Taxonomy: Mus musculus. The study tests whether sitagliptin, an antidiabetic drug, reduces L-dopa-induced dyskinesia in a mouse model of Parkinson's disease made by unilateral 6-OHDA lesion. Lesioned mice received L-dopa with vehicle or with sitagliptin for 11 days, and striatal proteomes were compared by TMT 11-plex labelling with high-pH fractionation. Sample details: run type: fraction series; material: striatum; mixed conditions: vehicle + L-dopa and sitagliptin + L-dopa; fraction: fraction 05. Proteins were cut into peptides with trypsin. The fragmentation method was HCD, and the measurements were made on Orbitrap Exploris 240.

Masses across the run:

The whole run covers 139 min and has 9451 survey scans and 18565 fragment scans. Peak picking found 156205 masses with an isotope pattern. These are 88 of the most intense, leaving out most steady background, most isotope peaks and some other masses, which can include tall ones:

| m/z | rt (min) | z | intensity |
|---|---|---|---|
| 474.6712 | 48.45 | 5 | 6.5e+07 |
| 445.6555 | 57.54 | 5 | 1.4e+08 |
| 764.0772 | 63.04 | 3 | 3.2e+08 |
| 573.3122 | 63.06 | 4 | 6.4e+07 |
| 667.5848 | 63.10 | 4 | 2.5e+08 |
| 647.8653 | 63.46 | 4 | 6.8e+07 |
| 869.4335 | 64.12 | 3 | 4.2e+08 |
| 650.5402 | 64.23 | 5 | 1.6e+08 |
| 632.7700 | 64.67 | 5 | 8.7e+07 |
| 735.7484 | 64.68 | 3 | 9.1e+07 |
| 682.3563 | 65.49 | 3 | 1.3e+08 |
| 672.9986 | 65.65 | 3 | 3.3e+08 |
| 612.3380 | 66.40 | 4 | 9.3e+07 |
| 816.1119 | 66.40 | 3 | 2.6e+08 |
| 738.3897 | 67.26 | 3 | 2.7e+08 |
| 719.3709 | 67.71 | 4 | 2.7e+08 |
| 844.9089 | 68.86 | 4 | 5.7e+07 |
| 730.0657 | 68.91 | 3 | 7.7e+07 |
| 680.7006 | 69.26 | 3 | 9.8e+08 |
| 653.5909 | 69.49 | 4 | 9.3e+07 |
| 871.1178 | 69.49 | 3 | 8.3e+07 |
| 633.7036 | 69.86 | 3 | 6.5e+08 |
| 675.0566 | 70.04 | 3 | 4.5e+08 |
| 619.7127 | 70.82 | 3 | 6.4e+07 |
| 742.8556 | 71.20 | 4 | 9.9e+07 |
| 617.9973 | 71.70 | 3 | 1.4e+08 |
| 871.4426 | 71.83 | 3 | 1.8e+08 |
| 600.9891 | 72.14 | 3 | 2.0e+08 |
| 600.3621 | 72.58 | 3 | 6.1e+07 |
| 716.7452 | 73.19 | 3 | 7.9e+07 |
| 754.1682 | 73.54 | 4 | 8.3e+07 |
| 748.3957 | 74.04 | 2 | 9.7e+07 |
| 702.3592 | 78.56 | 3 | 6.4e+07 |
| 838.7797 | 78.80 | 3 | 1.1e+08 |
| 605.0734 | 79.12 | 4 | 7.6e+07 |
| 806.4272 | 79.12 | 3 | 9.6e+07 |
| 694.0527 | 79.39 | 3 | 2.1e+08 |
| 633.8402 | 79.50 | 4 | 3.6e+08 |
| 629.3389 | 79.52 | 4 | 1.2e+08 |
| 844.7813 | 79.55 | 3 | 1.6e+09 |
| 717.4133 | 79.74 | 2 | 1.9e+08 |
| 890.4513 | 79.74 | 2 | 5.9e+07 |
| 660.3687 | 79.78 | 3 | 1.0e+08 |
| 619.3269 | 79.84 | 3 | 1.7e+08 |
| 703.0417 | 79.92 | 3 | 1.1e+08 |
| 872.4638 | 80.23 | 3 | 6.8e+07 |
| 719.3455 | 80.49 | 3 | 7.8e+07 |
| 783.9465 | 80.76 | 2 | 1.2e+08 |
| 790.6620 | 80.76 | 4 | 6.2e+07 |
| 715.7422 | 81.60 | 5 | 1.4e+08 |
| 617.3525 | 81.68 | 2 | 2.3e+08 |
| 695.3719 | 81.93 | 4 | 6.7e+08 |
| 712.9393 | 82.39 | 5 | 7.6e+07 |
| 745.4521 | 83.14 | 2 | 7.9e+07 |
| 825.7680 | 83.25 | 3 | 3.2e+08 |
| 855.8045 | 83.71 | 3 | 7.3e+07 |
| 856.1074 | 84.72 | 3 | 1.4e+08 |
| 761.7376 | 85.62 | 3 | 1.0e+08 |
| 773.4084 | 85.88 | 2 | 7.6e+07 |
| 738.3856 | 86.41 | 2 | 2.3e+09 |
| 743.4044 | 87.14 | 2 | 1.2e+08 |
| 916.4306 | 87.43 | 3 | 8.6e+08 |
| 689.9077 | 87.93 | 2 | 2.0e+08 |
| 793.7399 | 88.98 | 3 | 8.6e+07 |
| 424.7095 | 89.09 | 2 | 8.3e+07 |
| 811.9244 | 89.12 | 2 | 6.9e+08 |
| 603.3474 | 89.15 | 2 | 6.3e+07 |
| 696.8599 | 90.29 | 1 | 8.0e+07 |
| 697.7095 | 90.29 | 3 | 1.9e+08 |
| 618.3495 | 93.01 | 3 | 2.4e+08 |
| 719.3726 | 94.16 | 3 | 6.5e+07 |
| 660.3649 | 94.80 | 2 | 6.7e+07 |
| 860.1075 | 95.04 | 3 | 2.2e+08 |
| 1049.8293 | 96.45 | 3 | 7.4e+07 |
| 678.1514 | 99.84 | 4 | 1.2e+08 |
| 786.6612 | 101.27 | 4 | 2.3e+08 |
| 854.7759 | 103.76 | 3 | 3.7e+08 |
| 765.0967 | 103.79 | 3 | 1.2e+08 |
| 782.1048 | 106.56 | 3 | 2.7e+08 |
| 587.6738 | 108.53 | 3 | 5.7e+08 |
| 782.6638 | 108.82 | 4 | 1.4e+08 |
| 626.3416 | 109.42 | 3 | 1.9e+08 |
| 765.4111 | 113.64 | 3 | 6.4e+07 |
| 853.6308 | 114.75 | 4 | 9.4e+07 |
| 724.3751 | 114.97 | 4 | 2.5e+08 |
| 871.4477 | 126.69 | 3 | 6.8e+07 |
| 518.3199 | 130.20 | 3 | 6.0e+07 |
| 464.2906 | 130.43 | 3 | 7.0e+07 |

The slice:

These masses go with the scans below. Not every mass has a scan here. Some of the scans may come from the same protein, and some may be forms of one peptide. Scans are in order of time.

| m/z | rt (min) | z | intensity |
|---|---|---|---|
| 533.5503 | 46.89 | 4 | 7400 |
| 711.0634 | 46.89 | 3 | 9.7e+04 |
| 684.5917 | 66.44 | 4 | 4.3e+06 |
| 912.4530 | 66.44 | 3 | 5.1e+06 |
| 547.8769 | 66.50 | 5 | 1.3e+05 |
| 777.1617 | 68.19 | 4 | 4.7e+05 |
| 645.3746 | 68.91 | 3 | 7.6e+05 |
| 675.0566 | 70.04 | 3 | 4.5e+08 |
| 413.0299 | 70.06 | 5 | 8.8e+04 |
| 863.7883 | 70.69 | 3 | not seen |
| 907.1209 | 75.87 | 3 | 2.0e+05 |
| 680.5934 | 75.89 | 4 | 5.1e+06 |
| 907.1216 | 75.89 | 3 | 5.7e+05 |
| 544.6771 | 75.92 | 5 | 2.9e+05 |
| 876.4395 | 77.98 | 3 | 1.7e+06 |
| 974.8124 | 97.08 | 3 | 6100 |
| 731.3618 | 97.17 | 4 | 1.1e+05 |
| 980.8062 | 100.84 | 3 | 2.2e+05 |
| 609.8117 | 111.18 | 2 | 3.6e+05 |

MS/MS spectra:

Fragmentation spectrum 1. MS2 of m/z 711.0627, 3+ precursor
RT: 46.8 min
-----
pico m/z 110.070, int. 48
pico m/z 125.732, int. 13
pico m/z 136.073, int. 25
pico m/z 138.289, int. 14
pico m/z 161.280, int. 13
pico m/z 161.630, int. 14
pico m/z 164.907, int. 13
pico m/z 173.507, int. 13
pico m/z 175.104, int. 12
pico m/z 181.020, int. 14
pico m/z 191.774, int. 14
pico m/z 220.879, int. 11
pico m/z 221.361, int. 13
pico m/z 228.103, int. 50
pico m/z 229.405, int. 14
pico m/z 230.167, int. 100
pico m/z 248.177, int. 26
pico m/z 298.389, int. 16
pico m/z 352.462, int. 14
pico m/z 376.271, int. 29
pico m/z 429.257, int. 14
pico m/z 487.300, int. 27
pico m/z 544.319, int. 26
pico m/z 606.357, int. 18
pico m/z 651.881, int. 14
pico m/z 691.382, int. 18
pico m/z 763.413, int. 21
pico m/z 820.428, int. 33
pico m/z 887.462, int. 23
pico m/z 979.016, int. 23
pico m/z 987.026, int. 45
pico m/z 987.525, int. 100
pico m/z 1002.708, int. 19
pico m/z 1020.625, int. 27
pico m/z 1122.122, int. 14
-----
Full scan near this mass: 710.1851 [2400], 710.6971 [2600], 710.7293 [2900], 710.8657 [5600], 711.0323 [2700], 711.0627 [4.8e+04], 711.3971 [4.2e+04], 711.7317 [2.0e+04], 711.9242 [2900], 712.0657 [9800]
Top hit: (+229.16)-SAVGFEYQGK(+229.16)TEK(+229.16) [confident, 99%]
Peak labels: {"imm Y": 136.07, "whole tag": 230.17, "y1": 376.27, "b3": 487.30, "b4": 544.32, "y3": 606.36, "b5": 691.38, "b10^2": 763.41, "b6": 820.43, "y5": 1020.63}

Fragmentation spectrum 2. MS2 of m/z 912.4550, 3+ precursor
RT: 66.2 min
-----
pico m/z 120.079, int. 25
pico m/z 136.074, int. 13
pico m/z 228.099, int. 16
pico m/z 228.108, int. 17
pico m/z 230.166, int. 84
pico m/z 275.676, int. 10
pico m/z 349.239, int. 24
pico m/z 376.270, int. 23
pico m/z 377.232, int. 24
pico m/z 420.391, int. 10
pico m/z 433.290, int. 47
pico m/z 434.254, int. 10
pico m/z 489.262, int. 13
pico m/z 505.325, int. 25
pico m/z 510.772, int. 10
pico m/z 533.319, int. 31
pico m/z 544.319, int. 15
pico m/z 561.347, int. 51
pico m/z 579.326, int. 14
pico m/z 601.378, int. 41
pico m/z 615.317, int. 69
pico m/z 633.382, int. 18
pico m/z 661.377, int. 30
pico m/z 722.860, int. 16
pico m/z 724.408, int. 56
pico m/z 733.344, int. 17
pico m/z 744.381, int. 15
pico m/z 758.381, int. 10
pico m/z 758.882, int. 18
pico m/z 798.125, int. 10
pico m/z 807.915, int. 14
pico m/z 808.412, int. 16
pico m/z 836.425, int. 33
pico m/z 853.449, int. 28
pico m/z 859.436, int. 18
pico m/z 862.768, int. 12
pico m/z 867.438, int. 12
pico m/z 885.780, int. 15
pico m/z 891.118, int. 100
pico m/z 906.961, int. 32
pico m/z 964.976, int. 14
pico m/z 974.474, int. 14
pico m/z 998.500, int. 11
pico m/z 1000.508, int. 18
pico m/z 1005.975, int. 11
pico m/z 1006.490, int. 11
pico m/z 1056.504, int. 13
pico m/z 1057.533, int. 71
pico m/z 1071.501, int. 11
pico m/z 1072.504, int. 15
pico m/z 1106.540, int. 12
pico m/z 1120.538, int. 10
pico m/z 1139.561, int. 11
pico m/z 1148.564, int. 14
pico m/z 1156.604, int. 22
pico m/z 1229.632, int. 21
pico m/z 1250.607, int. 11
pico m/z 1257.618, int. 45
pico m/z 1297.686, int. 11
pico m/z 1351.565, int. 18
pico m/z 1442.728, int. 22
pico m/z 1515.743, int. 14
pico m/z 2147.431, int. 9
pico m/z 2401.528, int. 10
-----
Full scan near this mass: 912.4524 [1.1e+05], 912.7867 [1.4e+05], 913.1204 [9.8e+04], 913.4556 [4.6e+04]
Top hit: (+229.16)-FGVQM(+15.99)DRVDQSAVGFEYQGK(+229.16) [confident, 99%]
Peak labels: {"imm F": 120.08, "imm Y": 136.07, "whole tag": 230.17, "a1": 349.24, "y1": 376.27, "b1": 377.23, "y2": 433.29, "b2": 434.25, "a3": 505.33, "b3": 533.32, "y3-17": 544.32, "y3": 561.35, "a4": 633.38, "b4": 661.38, "y4": 724.41, "b5": 808.41, "y5-17": 836.43, "y5": 853.45, "b6-64": 859.44, "prec-64^3": 891.12, "y14^2": 906.96, "y6": 1000.51, "y7": 1057.53, "y8": 1156.60, "b9-64": 1229.63, "y11": 1442.73, "b12-64": 1515.74}

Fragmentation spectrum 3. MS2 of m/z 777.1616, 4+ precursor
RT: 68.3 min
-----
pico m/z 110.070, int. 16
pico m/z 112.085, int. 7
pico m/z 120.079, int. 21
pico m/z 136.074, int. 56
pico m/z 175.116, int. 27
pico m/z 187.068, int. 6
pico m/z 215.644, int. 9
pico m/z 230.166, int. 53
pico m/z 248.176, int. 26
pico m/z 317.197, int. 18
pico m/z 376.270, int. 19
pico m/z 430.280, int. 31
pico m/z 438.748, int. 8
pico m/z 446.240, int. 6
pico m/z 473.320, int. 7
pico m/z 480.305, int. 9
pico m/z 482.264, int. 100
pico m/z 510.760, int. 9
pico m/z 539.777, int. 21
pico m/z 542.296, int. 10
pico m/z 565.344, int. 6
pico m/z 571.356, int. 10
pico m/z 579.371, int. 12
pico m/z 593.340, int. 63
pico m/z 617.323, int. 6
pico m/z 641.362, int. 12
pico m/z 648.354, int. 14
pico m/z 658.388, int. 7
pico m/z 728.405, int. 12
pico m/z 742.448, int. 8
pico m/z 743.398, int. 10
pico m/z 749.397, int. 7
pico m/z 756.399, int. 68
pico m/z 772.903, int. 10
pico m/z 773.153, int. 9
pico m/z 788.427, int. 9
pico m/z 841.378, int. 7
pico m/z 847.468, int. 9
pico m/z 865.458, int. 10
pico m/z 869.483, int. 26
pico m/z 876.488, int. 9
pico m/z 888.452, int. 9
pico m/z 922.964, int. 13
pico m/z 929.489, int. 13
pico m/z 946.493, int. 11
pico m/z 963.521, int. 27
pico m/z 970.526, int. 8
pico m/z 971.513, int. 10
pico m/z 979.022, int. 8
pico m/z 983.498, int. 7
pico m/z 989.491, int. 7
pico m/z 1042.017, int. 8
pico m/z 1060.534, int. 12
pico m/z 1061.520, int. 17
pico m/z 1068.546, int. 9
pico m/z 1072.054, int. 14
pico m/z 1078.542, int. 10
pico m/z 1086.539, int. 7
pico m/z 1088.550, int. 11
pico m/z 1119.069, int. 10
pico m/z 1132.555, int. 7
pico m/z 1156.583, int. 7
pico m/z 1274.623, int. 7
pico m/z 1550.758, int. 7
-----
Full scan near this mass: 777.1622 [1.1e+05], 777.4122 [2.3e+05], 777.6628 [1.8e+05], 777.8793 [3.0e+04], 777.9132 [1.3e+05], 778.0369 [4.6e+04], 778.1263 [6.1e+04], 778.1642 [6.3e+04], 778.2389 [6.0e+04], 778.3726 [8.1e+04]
Top hit: (+229.16)-SIYYITGESK(+229.16)EQVAN(+0.98)SAFVERVR [confident, 99%]
Peak labels: {"imm R-17": 112.09, "imm F": 120.08, "imm Y": 136.07, "y1": 175.12, "GE internal": 187.07, "y3^2": 215.64, "whole tag": 230.17, "b1": 317.20, "b2": 430.28, "y7^2": 438.75, "y8^2": 482.26, "y9^2": 539.78, "y4-17": 542.30, "a3": 565.34, "b3": 593.34, "y5-17": 641.36, "y5": 658.39, "a4": 728.41, "b4": 756.40, "prec-17^4": 772.90, "prec-17^4+i": 773.15, "y6-17": 788.43, "b11^2": 865.46, "b5": 869.48, "y7": 876.49, "b12^2": 929.49, "y8-17": 946.49, "y8": 963.52, "b6": 970.53, "b13^2": 979.02, "y9-18": 1060.53, "y9-17": 1061.52, "y17^2": 1068.55, "b15^2": 1072.05, "y9": 1078.54, "y18^2": 1119.07, "y10-17": 1132.56, "b8": 1156.58}

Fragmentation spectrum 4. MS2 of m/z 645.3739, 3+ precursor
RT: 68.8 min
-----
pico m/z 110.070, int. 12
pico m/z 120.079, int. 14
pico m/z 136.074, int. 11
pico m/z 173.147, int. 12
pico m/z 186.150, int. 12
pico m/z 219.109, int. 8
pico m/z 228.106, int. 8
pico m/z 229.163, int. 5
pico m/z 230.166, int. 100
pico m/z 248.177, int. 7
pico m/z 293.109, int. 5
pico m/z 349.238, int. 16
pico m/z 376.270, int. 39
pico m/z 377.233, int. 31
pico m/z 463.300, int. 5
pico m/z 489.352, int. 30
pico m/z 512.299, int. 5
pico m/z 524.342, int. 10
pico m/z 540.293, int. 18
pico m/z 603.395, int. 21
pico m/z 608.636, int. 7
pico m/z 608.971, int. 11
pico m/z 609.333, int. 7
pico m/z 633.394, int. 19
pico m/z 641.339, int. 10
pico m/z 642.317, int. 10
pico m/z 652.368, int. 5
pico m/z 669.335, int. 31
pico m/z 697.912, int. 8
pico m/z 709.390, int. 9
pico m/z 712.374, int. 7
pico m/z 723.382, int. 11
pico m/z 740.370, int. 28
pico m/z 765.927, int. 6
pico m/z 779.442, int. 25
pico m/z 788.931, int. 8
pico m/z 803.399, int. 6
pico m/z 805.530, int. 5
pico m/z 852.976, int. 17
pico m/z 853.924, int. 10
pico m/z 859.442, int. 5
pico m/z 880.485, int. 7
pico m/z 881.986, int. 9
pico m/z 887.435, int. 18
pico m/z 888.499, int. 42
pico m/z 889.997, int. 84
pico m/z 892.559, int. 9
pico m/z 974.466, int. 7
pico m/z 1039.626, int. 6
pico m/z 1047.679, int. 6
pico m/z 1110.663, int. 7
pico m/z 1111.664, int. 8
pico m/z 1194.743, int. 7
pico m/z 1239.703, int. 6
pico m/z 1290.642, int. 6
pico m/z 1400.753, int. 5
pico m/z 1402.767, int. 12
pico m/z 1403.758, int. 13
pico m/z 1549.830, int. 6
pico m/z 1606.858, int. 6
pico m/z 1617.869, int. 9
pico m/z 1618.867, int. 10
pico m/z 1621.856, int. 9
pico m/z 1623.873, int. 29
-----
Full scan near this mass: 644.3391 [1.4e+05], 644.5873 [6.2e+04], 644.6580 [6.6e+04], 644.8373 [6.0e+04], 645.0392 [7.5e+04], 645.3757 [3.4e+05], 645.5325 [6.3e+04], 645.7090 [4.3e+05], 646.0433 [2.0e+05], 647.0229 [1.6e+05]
Top hit: (+229.16)-FYEAFSK(+229.16)NLK(+229.16) [confident, 99%]
Peak labels: {"imm F": 120.08, "imm Y": 136.07, "whole tag": 230.17, "a1": 349.24, "y1": 376.27, "b1": 377.23, "y2": 489.35, "a2": 512.30, "y5^2": 524.34, "b2": 540.29, "y3": 603.40, "y7^2": 633.39, "a3": 641.34, "b3": 669.34, "y8^2": 697.91, "a4": 712.37, "b8^2": 723.38, "b4": 740.37, "y9^2": 779.44, "a5": 859.44, "b5": 887.44, "b6": 974.47, "y5": 1047.68, "y6": 1194.74}

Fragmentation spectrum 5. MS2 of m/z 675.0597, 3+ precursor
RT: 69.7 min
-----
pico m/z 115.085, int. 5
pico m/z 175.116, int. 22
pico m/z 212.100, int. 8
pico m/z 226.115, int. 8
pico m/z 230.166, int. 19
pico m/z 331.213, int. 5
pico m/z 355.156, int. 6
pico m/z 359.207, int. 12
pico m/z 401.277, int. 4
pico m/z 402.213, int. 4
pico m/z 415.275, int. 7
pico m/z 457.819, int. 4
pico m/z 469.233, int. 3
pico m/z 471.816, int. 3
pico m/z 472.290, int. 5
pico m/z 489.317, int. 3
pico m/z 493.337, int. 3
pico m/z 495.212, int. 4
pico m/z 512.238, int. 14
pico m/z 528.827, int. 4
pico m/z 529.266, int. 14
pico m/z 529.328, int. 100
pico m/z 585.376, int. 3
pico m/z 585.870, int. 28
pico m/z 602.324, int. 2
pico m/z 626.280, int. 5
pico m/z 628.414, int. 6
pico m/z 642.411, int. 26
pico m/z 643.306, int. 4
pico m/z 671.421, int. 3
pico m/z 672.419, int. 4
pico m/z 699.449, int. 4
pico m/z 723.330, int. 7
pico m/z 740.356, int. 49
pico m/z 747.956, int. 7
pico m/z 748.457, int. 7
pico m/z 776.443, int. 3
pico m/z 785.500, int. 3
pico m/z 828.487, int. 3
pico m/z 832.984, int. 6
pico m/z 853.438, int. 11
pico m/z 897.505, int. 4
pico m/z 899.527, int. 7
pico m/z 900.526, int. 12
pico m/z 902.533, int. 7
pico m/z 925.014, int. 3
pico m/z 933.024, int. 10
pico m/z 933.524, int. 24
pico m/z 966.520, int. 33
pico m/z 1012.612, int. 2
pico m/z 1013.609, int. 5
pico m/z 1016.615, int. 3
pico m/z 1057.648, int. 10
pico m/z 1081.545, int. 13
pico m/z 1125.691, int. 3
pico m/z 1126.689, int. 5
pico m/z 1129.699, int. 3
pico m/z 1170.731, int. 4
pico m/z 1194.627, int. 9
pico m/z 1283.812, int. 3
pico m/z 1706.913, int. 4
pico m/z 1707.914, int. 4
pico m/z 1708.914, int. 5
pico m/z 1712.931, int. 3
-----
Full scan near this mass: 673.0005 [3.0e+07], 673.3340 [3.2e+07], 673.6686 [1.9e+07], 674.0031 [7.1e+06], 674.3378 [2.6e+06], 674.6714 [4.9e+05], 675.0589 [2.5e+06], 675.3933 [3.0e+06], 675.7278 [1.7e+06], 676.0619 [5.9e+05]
Top hit: (+229.16)-ELK(+229.16)IDIIPNPQER [confident, 99%]
Peak labels: {"y1": 175.12, "PN internal": 212.10, "PQ internal": 226.12, "whole tag": 230.17, "a1": 331.21, "PQE internal": 355.16, "b1": 359.21, "b3^2": 415.28, "b4^2": 471.82, "b2": 472.29, "y4-17": 512.24, "y4": 529.27, "b5^2": 529.33, "b6^2": 585.87, "y5-17": 626.28, "b7^2": 642.41, "y5": 643.31, "LK(+229.16)ID internal": 699.45, "y6-17": 723.33, "y6": 740.36, "b9^2": 747.96, "b9^2+i": 748.46, "y11^2": 776.44, "y12^2": 832.98, "y7": 853.44, "y8": 966.52, "b5": 1057.65, "y9": 1081.55, "b6": 1170.73, "y10": 1194.63, "b7": 1283.81}

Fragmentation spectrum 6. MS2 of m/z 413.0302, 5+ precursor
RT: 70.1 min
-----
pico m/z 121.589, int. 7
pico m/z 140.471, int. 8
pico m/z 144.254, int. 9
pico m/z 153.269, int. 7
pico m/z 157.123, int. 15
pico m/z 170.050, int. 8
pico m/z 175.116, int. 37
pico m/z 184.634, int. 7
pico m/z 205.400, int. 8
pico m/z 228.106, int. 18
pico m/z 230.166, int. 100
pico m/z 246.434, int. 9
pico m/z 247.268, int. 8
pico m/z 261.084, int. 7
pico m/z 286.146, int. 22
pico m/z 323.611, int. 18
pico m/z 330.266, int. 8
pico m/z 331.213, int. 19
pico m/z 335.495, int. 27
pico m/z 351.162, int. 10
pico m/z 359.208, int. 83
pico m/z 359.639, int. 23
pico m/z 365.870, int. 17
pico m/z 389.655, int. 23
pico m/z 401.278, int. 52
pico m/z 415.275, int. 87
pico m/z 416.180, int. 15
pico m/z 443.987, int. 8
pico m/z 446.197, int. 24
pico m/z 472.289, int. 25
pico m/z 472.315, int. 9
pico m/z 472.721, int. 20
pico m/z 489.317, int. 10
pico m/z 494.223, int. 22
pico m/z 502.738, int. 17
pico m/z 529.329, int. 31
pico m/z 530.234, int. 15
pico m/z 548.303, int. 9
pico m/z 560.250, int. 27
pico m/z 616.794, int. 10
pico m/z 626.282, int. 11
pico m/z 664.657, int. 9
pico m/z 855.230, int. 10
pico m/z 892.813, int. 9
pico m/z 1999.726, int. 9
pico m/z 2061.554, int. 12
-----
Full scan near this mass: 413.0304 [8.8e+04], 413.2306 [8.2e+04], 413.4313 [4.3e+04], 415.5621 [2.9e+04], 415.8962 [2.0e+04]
Against scan 5, the neutral mass is about 37.96 Da heavier. Recurring here: scan 5's b1, b2, b3^2, b5^2 and y1.
Top hit: (+229.16)-ELK(+229.16)IDIIPNPQER with a calcium ion in place of two protons (+37.947 Da); the site is not settled [fairly confident, 90%]
Peak labels: {"y1": 175.12, "whole tag": 230.17, "a1": 331.21, "b1": 359.21, "y6^2": 389.66, "b3^2": 415.28, "y7^2": 446.20, "b2": 472.29, "y8-17^2": 494.22, "y8^2": 502.74, "b5^2": 529.33, "y9^2": 560.25, "y10^2": 616.79}

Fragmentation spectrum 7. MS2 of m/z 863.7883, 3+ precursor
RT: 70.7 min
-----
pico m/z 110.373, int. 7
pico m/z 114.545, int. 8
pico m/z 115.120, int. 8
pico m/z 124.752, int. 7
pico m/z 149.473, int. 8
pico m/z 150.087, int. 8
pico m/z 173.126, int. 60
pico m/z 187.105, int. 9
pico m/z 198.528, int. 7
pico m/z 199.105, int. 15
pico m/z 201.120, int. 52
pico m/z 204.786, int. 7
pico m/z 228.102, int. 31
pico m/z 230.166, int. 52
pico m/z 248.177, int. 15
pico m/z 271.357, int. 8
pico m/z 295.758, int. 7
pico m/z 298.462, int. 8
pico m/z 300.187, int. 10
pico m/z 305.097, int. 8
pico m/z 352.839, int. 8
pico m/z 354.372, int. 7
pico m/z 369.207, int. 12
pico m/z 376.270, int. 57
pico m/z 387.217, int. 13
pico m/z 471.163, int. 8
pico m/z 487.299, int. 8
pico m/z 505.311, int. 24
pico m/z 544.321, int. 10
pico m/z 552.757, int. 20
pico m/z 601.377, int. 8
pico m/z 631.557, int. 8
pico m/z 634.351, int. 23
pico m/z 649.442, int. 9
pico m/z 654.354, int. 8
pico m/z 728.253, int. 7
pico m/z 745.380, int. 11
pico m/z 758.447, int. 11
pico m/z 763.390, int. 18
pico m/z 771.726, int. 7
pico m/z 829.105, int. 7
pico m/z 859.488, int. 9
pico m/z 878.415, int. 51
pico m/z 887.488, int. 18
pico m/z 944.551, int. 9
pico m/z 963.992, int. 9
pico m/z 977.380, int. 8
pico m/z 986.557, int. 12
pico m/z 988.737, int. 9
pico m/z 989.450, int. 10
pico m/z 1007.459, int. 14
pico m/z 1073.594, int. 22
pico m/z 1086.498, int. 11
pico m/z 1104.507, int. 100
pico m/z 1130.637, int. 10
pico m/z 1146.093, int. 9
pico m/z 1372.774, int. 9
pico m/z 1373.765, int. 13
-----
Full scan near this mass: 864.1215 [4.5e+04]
Top hit: SLVSVTK(+229.16)EGLELPEDEEEK(+229.16) [confident, 99%]
Peak labels: {"a2": 173.13, "VS internal": 187.11, "b2": 201.12, "whole tag": 230.17, "b3": 300.19, "b4-18": 369.21, "y1": 376.27, "b4": 387.22, "PEDE internal": 471.16, "y2-18": 487.30, "y2": 505.31, "K(+229.16)EG internal": 544.32, "y7^2": 552.76, "y3": 634.35, "y4-18": 745.38, "y4": 763.39, "y5": 878.42, "y6-18": 989.45, "y6": 1007.46, "y7-18": 1086.50, "y7": 1104.51, "b9": 1130.64, "b11": 1372.77, "b11+i": 1373.77}

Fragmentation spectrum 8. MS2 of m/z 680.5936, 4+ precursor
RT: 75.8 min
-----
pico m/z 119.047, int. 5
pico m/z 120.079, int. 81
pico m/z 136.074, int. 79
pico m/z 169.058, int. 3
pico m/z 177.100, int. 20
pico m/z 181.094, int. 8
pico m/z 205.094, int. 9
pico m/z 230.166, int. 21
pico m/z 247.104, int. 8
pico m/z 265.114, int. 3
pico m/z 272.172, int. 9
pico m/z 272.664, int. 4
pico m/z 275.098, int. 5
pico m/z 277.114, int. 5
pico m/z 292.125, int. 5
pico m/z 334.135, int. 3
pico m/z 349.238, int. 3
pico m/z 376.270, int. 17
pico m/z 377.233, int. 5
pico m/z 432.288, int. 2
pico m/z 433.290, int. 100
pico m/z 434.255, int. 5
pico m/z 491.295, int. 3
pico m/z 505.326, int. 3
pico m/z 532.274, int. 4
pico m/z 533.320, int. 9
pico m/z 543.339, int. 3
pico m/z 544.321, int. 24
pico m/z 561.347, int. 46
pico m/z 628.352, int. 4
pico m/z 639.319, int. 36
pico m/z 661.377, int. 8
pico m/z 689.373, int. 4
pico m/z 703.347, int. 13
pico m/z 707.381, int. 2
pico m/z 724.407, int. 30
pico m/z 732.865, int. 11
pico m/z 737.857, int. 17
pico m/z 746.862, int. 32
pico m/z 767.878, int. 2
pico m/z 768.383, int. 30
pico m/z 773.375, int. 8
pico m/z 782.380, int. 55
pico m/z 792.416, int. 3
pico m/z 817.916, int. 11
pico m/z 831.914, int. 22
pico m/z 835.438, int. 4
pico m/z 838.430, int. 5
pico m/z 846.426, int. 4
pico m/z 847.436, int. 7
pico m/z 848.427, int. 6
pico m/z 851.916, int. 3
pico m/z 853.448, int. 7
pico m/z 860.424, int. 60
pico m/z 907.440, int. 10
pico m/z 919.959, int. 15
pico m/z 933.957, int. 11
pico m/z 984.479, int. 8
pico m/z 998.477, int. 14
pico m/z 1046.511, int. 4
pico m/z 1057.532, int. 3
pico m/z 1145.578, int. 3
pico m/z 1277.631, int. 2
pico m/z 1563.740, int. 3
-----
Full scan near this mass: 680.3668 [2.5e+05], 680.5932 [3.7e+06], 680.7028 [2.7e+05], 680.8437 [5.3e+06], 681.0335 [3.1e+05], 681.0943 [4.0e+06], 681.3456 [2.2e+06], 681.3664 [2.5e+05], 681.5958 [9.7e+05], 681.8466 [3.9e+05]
Relative to scan 2, this peptide measures about 16.00 Da lighter. The peaks in common include that scan's b3, b4, y1, y2, y3, y4, y5 and y7. Shifted by that mass: scan 2's b5 to 792.42.
Top hit: (+229.16)-FGVQMDRVDQSAVGFEYQGK(+229.16) [confident, 99%]
Peak labels: {"imm F": 120.08, "imm Y": 136.07, "GF-28 internal": 177.10, "GF internal": 205.09, "whole tag": 230.17, "y3-17^2": 272.66, "FE internal": 277.11, "YQ internal": 292.13, "GFE internal": 334.14, "a1": 349.24, "y1": 376.27, "b1": 377.23, "y2": 433.29, "b2": 434.26, "a3": 505.33, "b7^2": 532.27, "b3": 533.32, "y3-18": 543.34, "y3-17": 544.32, "y3": 561.35, "b9^2": 639.32, "b4": 661.38, "b10^2": 703.35, "y4-17": 707.38, "y4": 724.41, "b11-18^2": 737.86, "b11^2": 746.86, "b12-18^2": 773.38, "b12^2": 782.38, "b5": 792.42, "b13^2": 831.91, "y5-18": 835.44, "b14-17^2": 851.92, "y5": 853.45, "b14^2": 860.42, "b6": 907.44, "b15^2": 933.96, "b16^2": 998.48, "b7-17": 1046.51, "y7": 1057.53, "b8-17": 1145.58, "b9": 1277.63}

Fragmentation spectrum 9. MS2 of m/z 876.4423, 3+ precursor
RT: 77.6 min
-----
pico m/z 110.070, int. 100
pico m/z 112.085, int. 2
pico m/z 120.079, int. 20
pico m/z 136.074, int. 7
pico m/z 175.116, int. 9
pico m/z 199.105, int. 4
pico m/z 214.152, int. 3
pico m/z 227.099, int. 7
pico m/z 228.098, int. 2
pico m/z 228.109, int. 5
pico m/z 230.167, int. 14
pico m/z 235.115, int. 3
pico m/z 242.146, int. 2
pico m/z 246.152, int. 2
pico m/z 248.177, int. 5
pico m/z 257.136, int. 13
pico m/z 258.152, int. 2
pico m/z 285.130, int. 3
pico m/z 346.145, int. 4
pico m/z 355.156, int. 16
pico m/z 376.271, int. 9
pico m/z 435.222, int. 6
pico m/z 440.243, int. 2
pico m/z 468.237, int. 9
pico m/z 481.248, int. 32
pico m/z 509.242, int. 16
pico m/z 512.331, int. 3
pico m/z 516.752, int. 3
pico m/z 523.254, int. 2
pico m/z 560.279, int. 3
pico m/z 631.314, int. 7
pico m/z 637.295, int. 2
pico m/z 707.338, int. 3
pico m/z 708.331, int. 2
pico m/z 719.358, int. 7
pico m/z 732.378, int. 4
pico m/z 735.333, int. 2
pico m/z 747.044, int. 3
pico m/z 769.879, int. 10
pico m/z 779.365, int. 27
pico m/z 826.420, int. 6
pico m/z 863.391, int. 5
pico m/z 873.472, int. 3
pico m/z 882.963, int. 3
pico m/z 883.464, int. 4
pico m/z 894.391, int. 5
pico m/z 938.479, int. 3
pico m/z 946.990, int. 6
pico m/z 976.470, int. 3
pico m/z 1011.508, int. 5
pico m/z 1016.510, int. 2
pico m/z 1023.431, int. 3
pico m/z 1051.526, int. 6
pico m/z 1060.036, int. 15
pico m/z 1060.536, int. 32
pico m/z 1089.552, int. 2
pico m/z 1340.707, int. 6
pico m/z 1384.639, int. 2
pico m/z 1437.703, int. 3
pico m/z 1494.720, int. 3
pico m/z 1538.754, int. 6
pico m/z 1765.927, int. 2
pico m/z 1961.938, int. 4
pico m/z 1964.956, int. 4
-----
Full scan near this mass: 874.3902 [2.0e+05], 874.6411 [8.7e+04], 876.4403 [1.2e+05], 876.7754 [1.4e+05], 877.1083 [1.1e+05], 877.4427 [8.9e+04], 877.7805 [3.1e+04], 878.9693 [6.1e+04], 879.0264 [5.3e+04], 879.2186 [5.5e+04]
Top hit: not identified

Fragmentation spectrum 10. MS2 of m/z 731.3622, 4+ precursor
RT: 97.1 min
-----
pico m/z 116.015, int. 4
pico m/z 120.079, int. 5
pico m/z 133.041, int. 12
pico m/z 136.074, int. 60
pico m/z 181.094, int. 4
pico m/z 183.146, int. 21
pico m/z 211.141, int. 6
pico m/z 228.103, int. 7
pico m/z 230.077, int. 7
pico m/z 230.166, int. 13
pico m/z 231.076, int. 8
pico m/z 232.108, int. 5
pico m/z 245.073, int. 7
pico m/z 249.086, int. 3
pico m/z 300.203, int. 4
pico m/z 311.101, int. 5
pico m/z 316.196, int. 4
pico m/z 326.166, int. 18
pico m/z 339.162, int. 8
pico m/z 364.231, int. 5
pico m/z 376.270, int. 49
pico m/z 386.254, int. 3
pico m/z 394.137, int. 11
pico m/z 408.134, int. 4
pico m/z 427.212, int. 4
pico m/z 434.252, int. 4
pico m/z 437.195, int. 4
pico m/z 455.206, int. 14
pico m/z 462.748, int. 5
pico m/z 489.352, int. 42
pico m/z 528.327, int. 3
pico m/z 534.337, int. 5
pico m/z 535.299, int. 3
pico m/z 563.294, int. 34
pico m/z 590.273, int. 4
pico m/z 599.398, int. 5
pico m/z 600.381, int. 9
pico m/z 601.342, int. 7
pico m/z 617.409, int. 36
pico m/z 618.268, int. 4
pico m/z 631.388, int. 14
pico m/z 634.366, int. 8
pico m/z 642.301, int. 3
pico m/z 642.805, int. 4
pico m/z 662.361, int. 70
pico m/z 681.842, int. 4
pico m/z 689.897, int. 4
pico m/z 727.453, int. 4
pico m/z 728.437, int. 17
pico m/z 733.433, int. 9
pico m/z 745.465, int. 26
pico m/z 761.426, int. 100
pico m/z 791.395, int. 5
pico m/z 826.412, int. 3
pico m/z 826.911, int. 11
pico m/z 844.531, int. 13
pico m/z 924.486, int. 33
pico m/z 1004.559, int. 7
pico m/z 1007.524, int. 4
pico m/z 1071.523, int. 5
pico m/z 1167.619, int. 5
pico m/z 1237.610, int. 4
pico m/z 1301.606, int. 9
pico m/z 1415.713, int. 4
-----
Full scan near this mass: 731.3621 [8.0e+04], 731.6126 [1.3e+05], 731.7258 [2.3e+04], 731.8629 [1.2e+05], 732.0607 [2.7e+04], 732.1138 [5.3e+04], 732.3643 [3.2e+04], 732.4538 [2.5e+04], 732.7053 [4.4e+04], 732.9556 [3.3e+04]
Top hit: (+229.16)-GFEVVYM(+15.99)TEPIDEYC(+57.02)VQQLK(+229.16) [confident, 99%]
Peak labels: {"imm F": 120.08, "imm C(cam)": 133.04, "imm Y": 136.07, "PI-28 internal": 183.15, "PI internal": 211.14, "whole tag": 230.17, "M(+15.99)T-18 internal": 231.08, "DE internal": 245.07, "M(+15.99)T internal": 249.09, "YM(+15.99) internal": 311.10, "PID internal": 326.17, "y1": 376.27, "DEY internal": 408.13, "b2": 434.25, "EPID internal": 455.21, "y2": 489.35, "a3": 535.30, "b3": 563.29, "y3-18": 599.40, "y3-17": 600.38, "y3": 617.41, "PIDEY internal": 618.27, "a4": 634.37, "b4": 662.36, "y4-18": 727.45, "y4-17": 728.44, "a5": 733.43, "y4": 745.47, "b5": 761.43, "y5": 844.53, "b6": 924.49, "y6": 1004.56, "b7-64": 1007.52, "b7": 1071.52, "y7": 1167.62, "b9-64": 1237.61, "b9": 1301.61}

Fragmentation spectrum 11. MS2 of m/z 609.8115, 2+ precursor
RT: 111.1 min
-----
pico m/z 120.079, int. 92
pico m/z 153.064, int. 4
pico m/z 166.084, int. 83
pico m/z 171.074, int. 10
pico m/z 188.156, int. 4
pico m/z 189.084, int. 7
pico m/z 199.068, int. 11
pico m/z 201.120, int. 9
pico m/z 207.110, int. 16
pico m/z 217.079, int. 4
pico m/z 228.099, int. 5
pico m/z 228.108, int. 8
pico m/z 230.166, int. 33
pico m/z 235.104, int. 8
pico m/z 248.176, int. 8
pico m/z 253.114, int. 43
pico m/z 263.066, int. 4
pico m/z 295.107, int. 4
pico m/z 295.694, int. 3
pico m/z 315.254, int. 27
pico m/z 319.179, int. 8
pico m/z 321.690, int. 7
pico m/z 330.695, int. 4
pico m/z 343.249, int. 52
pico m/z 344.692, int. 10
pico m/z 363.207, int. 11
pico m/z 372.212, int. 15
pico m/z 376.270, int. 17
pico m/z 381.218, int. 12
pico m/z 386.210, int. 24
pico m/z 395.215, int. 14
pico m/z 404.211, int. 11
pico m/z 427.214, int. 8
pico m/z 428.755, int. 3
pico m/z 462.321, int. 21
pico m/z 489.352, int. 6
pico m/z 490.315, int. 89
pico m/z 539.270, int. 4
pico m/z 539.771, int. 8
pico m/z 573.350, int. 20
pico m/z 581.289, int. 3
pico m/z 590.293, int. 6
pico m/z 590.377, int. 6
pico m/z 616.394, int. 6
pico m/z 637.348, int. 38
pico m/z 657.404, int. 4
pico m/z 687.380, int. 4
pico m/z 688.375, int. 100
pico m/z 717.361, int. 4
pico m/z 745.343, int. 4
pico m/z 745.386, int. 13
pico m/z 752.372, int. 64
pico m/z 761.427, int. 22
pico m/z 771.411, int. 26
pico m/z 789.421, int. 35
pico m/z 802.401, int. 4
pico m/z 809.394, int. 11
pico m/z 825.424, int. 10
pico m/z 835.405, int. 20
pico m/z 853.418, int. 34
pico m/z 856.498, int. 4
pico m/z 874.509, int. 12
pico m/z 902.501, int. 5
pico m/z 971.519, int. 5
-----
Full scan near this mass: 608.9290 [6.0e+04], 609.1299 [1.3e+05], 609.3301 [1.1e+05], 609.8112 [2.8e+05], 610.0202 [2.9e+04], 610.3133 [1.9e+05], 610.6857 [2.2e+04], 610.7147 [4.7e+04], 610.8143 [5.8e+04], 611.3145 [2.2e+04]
Top hit: (+229.16)-IFM(+15.99)DTLSF [confident, 99%]
Peak labels: {"imm F": 120.08, "y1": 166.08, "DT-28 internal": 189.08, "DT-18 internal": 199.07, "LS internal": 201.12, "DT internal": 217.08, "whole tag": 230.17, "y2-18": 235.10, "y2": 253.11, "M(+15.99)D internal": 263.07, "FM(+15.99) internal": 295.11, "a1": 315.25, "b1": 343.25, "a2": 462.32, "b2": 490.32, "b3-64": 573.35, "b3": 637.35, "b4-64": 688.38, "b4": 752.37, "b5-64": 789.42, "a5": 825.42, "b5-18": 835.41, "b5": 853.42, "b6-64": 902.50}

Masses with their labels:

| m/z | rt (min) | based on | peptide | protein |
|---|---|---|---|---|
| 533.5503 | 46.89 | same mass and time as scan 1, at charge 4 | (+229.16)-SAVGFEYQGK(+229.16)TEK(+229.16) | Cttn |
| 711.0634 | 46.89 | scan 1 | (+229.16)-SAVGFEYQGK(+229.16)TEK(+229.16) | Cttn |
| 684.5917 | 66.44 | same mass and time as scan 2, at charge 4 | (+229.16)-FGVQM(+15.99)DRVDQSAVGFEYQGK(+229.16) | Cttn |
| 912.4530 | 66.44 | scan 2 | (+229.16)-FGVQM(+15.99)DRVDQSAVGFEYQGK(+229.16) | Cttn |
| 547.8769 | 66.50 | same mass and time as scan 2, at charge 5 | (+229.16)-FGVQM(+15.99)DRVDQSAVGFEYQGK(+229.16) | Cttn |
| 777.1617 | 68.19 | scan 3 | (+229.16)-SIYYITGESK(+229.16)EQVAN(+0.98)SAFVERVR | Hsp90ab1 |
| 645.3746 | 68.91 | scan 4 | (+229.16)-FYEAFSK(+229.16)NLK(+229.16) | Hsp90ab1 |
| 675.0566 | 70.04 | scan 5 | (+229.16)-ELK(+229.16)IDIIPNPQER | Hsp90ab1 |
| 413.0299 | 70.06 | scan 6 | (+229.16)-ELK(+229.16)IDIIPNPQER with a calcium ion in place of two protons (+37.947 Da); the site is not settled | Hsp90ab1 |
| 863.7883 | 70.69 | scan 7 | SLVSVTK(+229.16)EGLELPEDEEEK(+229.16) | Hsp90ab1 |
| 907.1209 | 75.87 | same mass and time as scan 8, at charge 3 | (+229.16)-FGVQMDRVDQSAVGFEYQGK(+229.16) | Cttn |
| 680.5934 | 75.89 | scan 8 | (+229.16)-FGVQMDRVDQSAVGFEYQGK(+229.16) | Cttn |
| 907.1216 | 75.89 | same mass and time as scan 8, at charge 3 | (+229.16)-FGVQMDRVDQSAVGFEYQGK(+229.16) | Cttn |
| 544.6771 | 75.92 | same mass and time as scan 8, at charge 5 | (+229.16)-FGVQMDRVDQSAVGFEYQGK(+229.16) | Cttn |
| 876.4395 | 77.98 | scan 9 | unknown | - |
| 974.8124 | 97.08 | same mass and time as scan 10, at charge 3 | (+229.16)-GFEVVYM(+15.99)TEPIDEYC(+57.02)VQQLK(+229.16) | Hsp90ab1 |
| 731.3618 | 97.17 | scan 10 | (+229.16)-GFEVVYM(+15.99)TEPIDEYC(+57.02)VQQLK(+229.16) | Hsp90ab1 |
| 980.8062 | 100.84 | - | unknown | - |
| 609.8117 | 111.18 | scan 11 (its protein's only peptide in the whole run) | (+229.16)-IFM(+15.99)DTLSF | Nr4a1 (rests on one peptide) |

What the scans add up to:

- Scans 1, 2 and 8: 2 peptides of Src substrate cortactin (Cttn, Q60598). These scans cover residues 125-147 of its 546 residues.
- Scans 3, 4, 5, 6, 7 and 10: 5 peptides of Heat shock protein HSP 90-beta (Hsp90ab1, P11499). These scans cover residues 70-82, 429-438, 482-504, 507-526 and 532-550 of its 724 residues.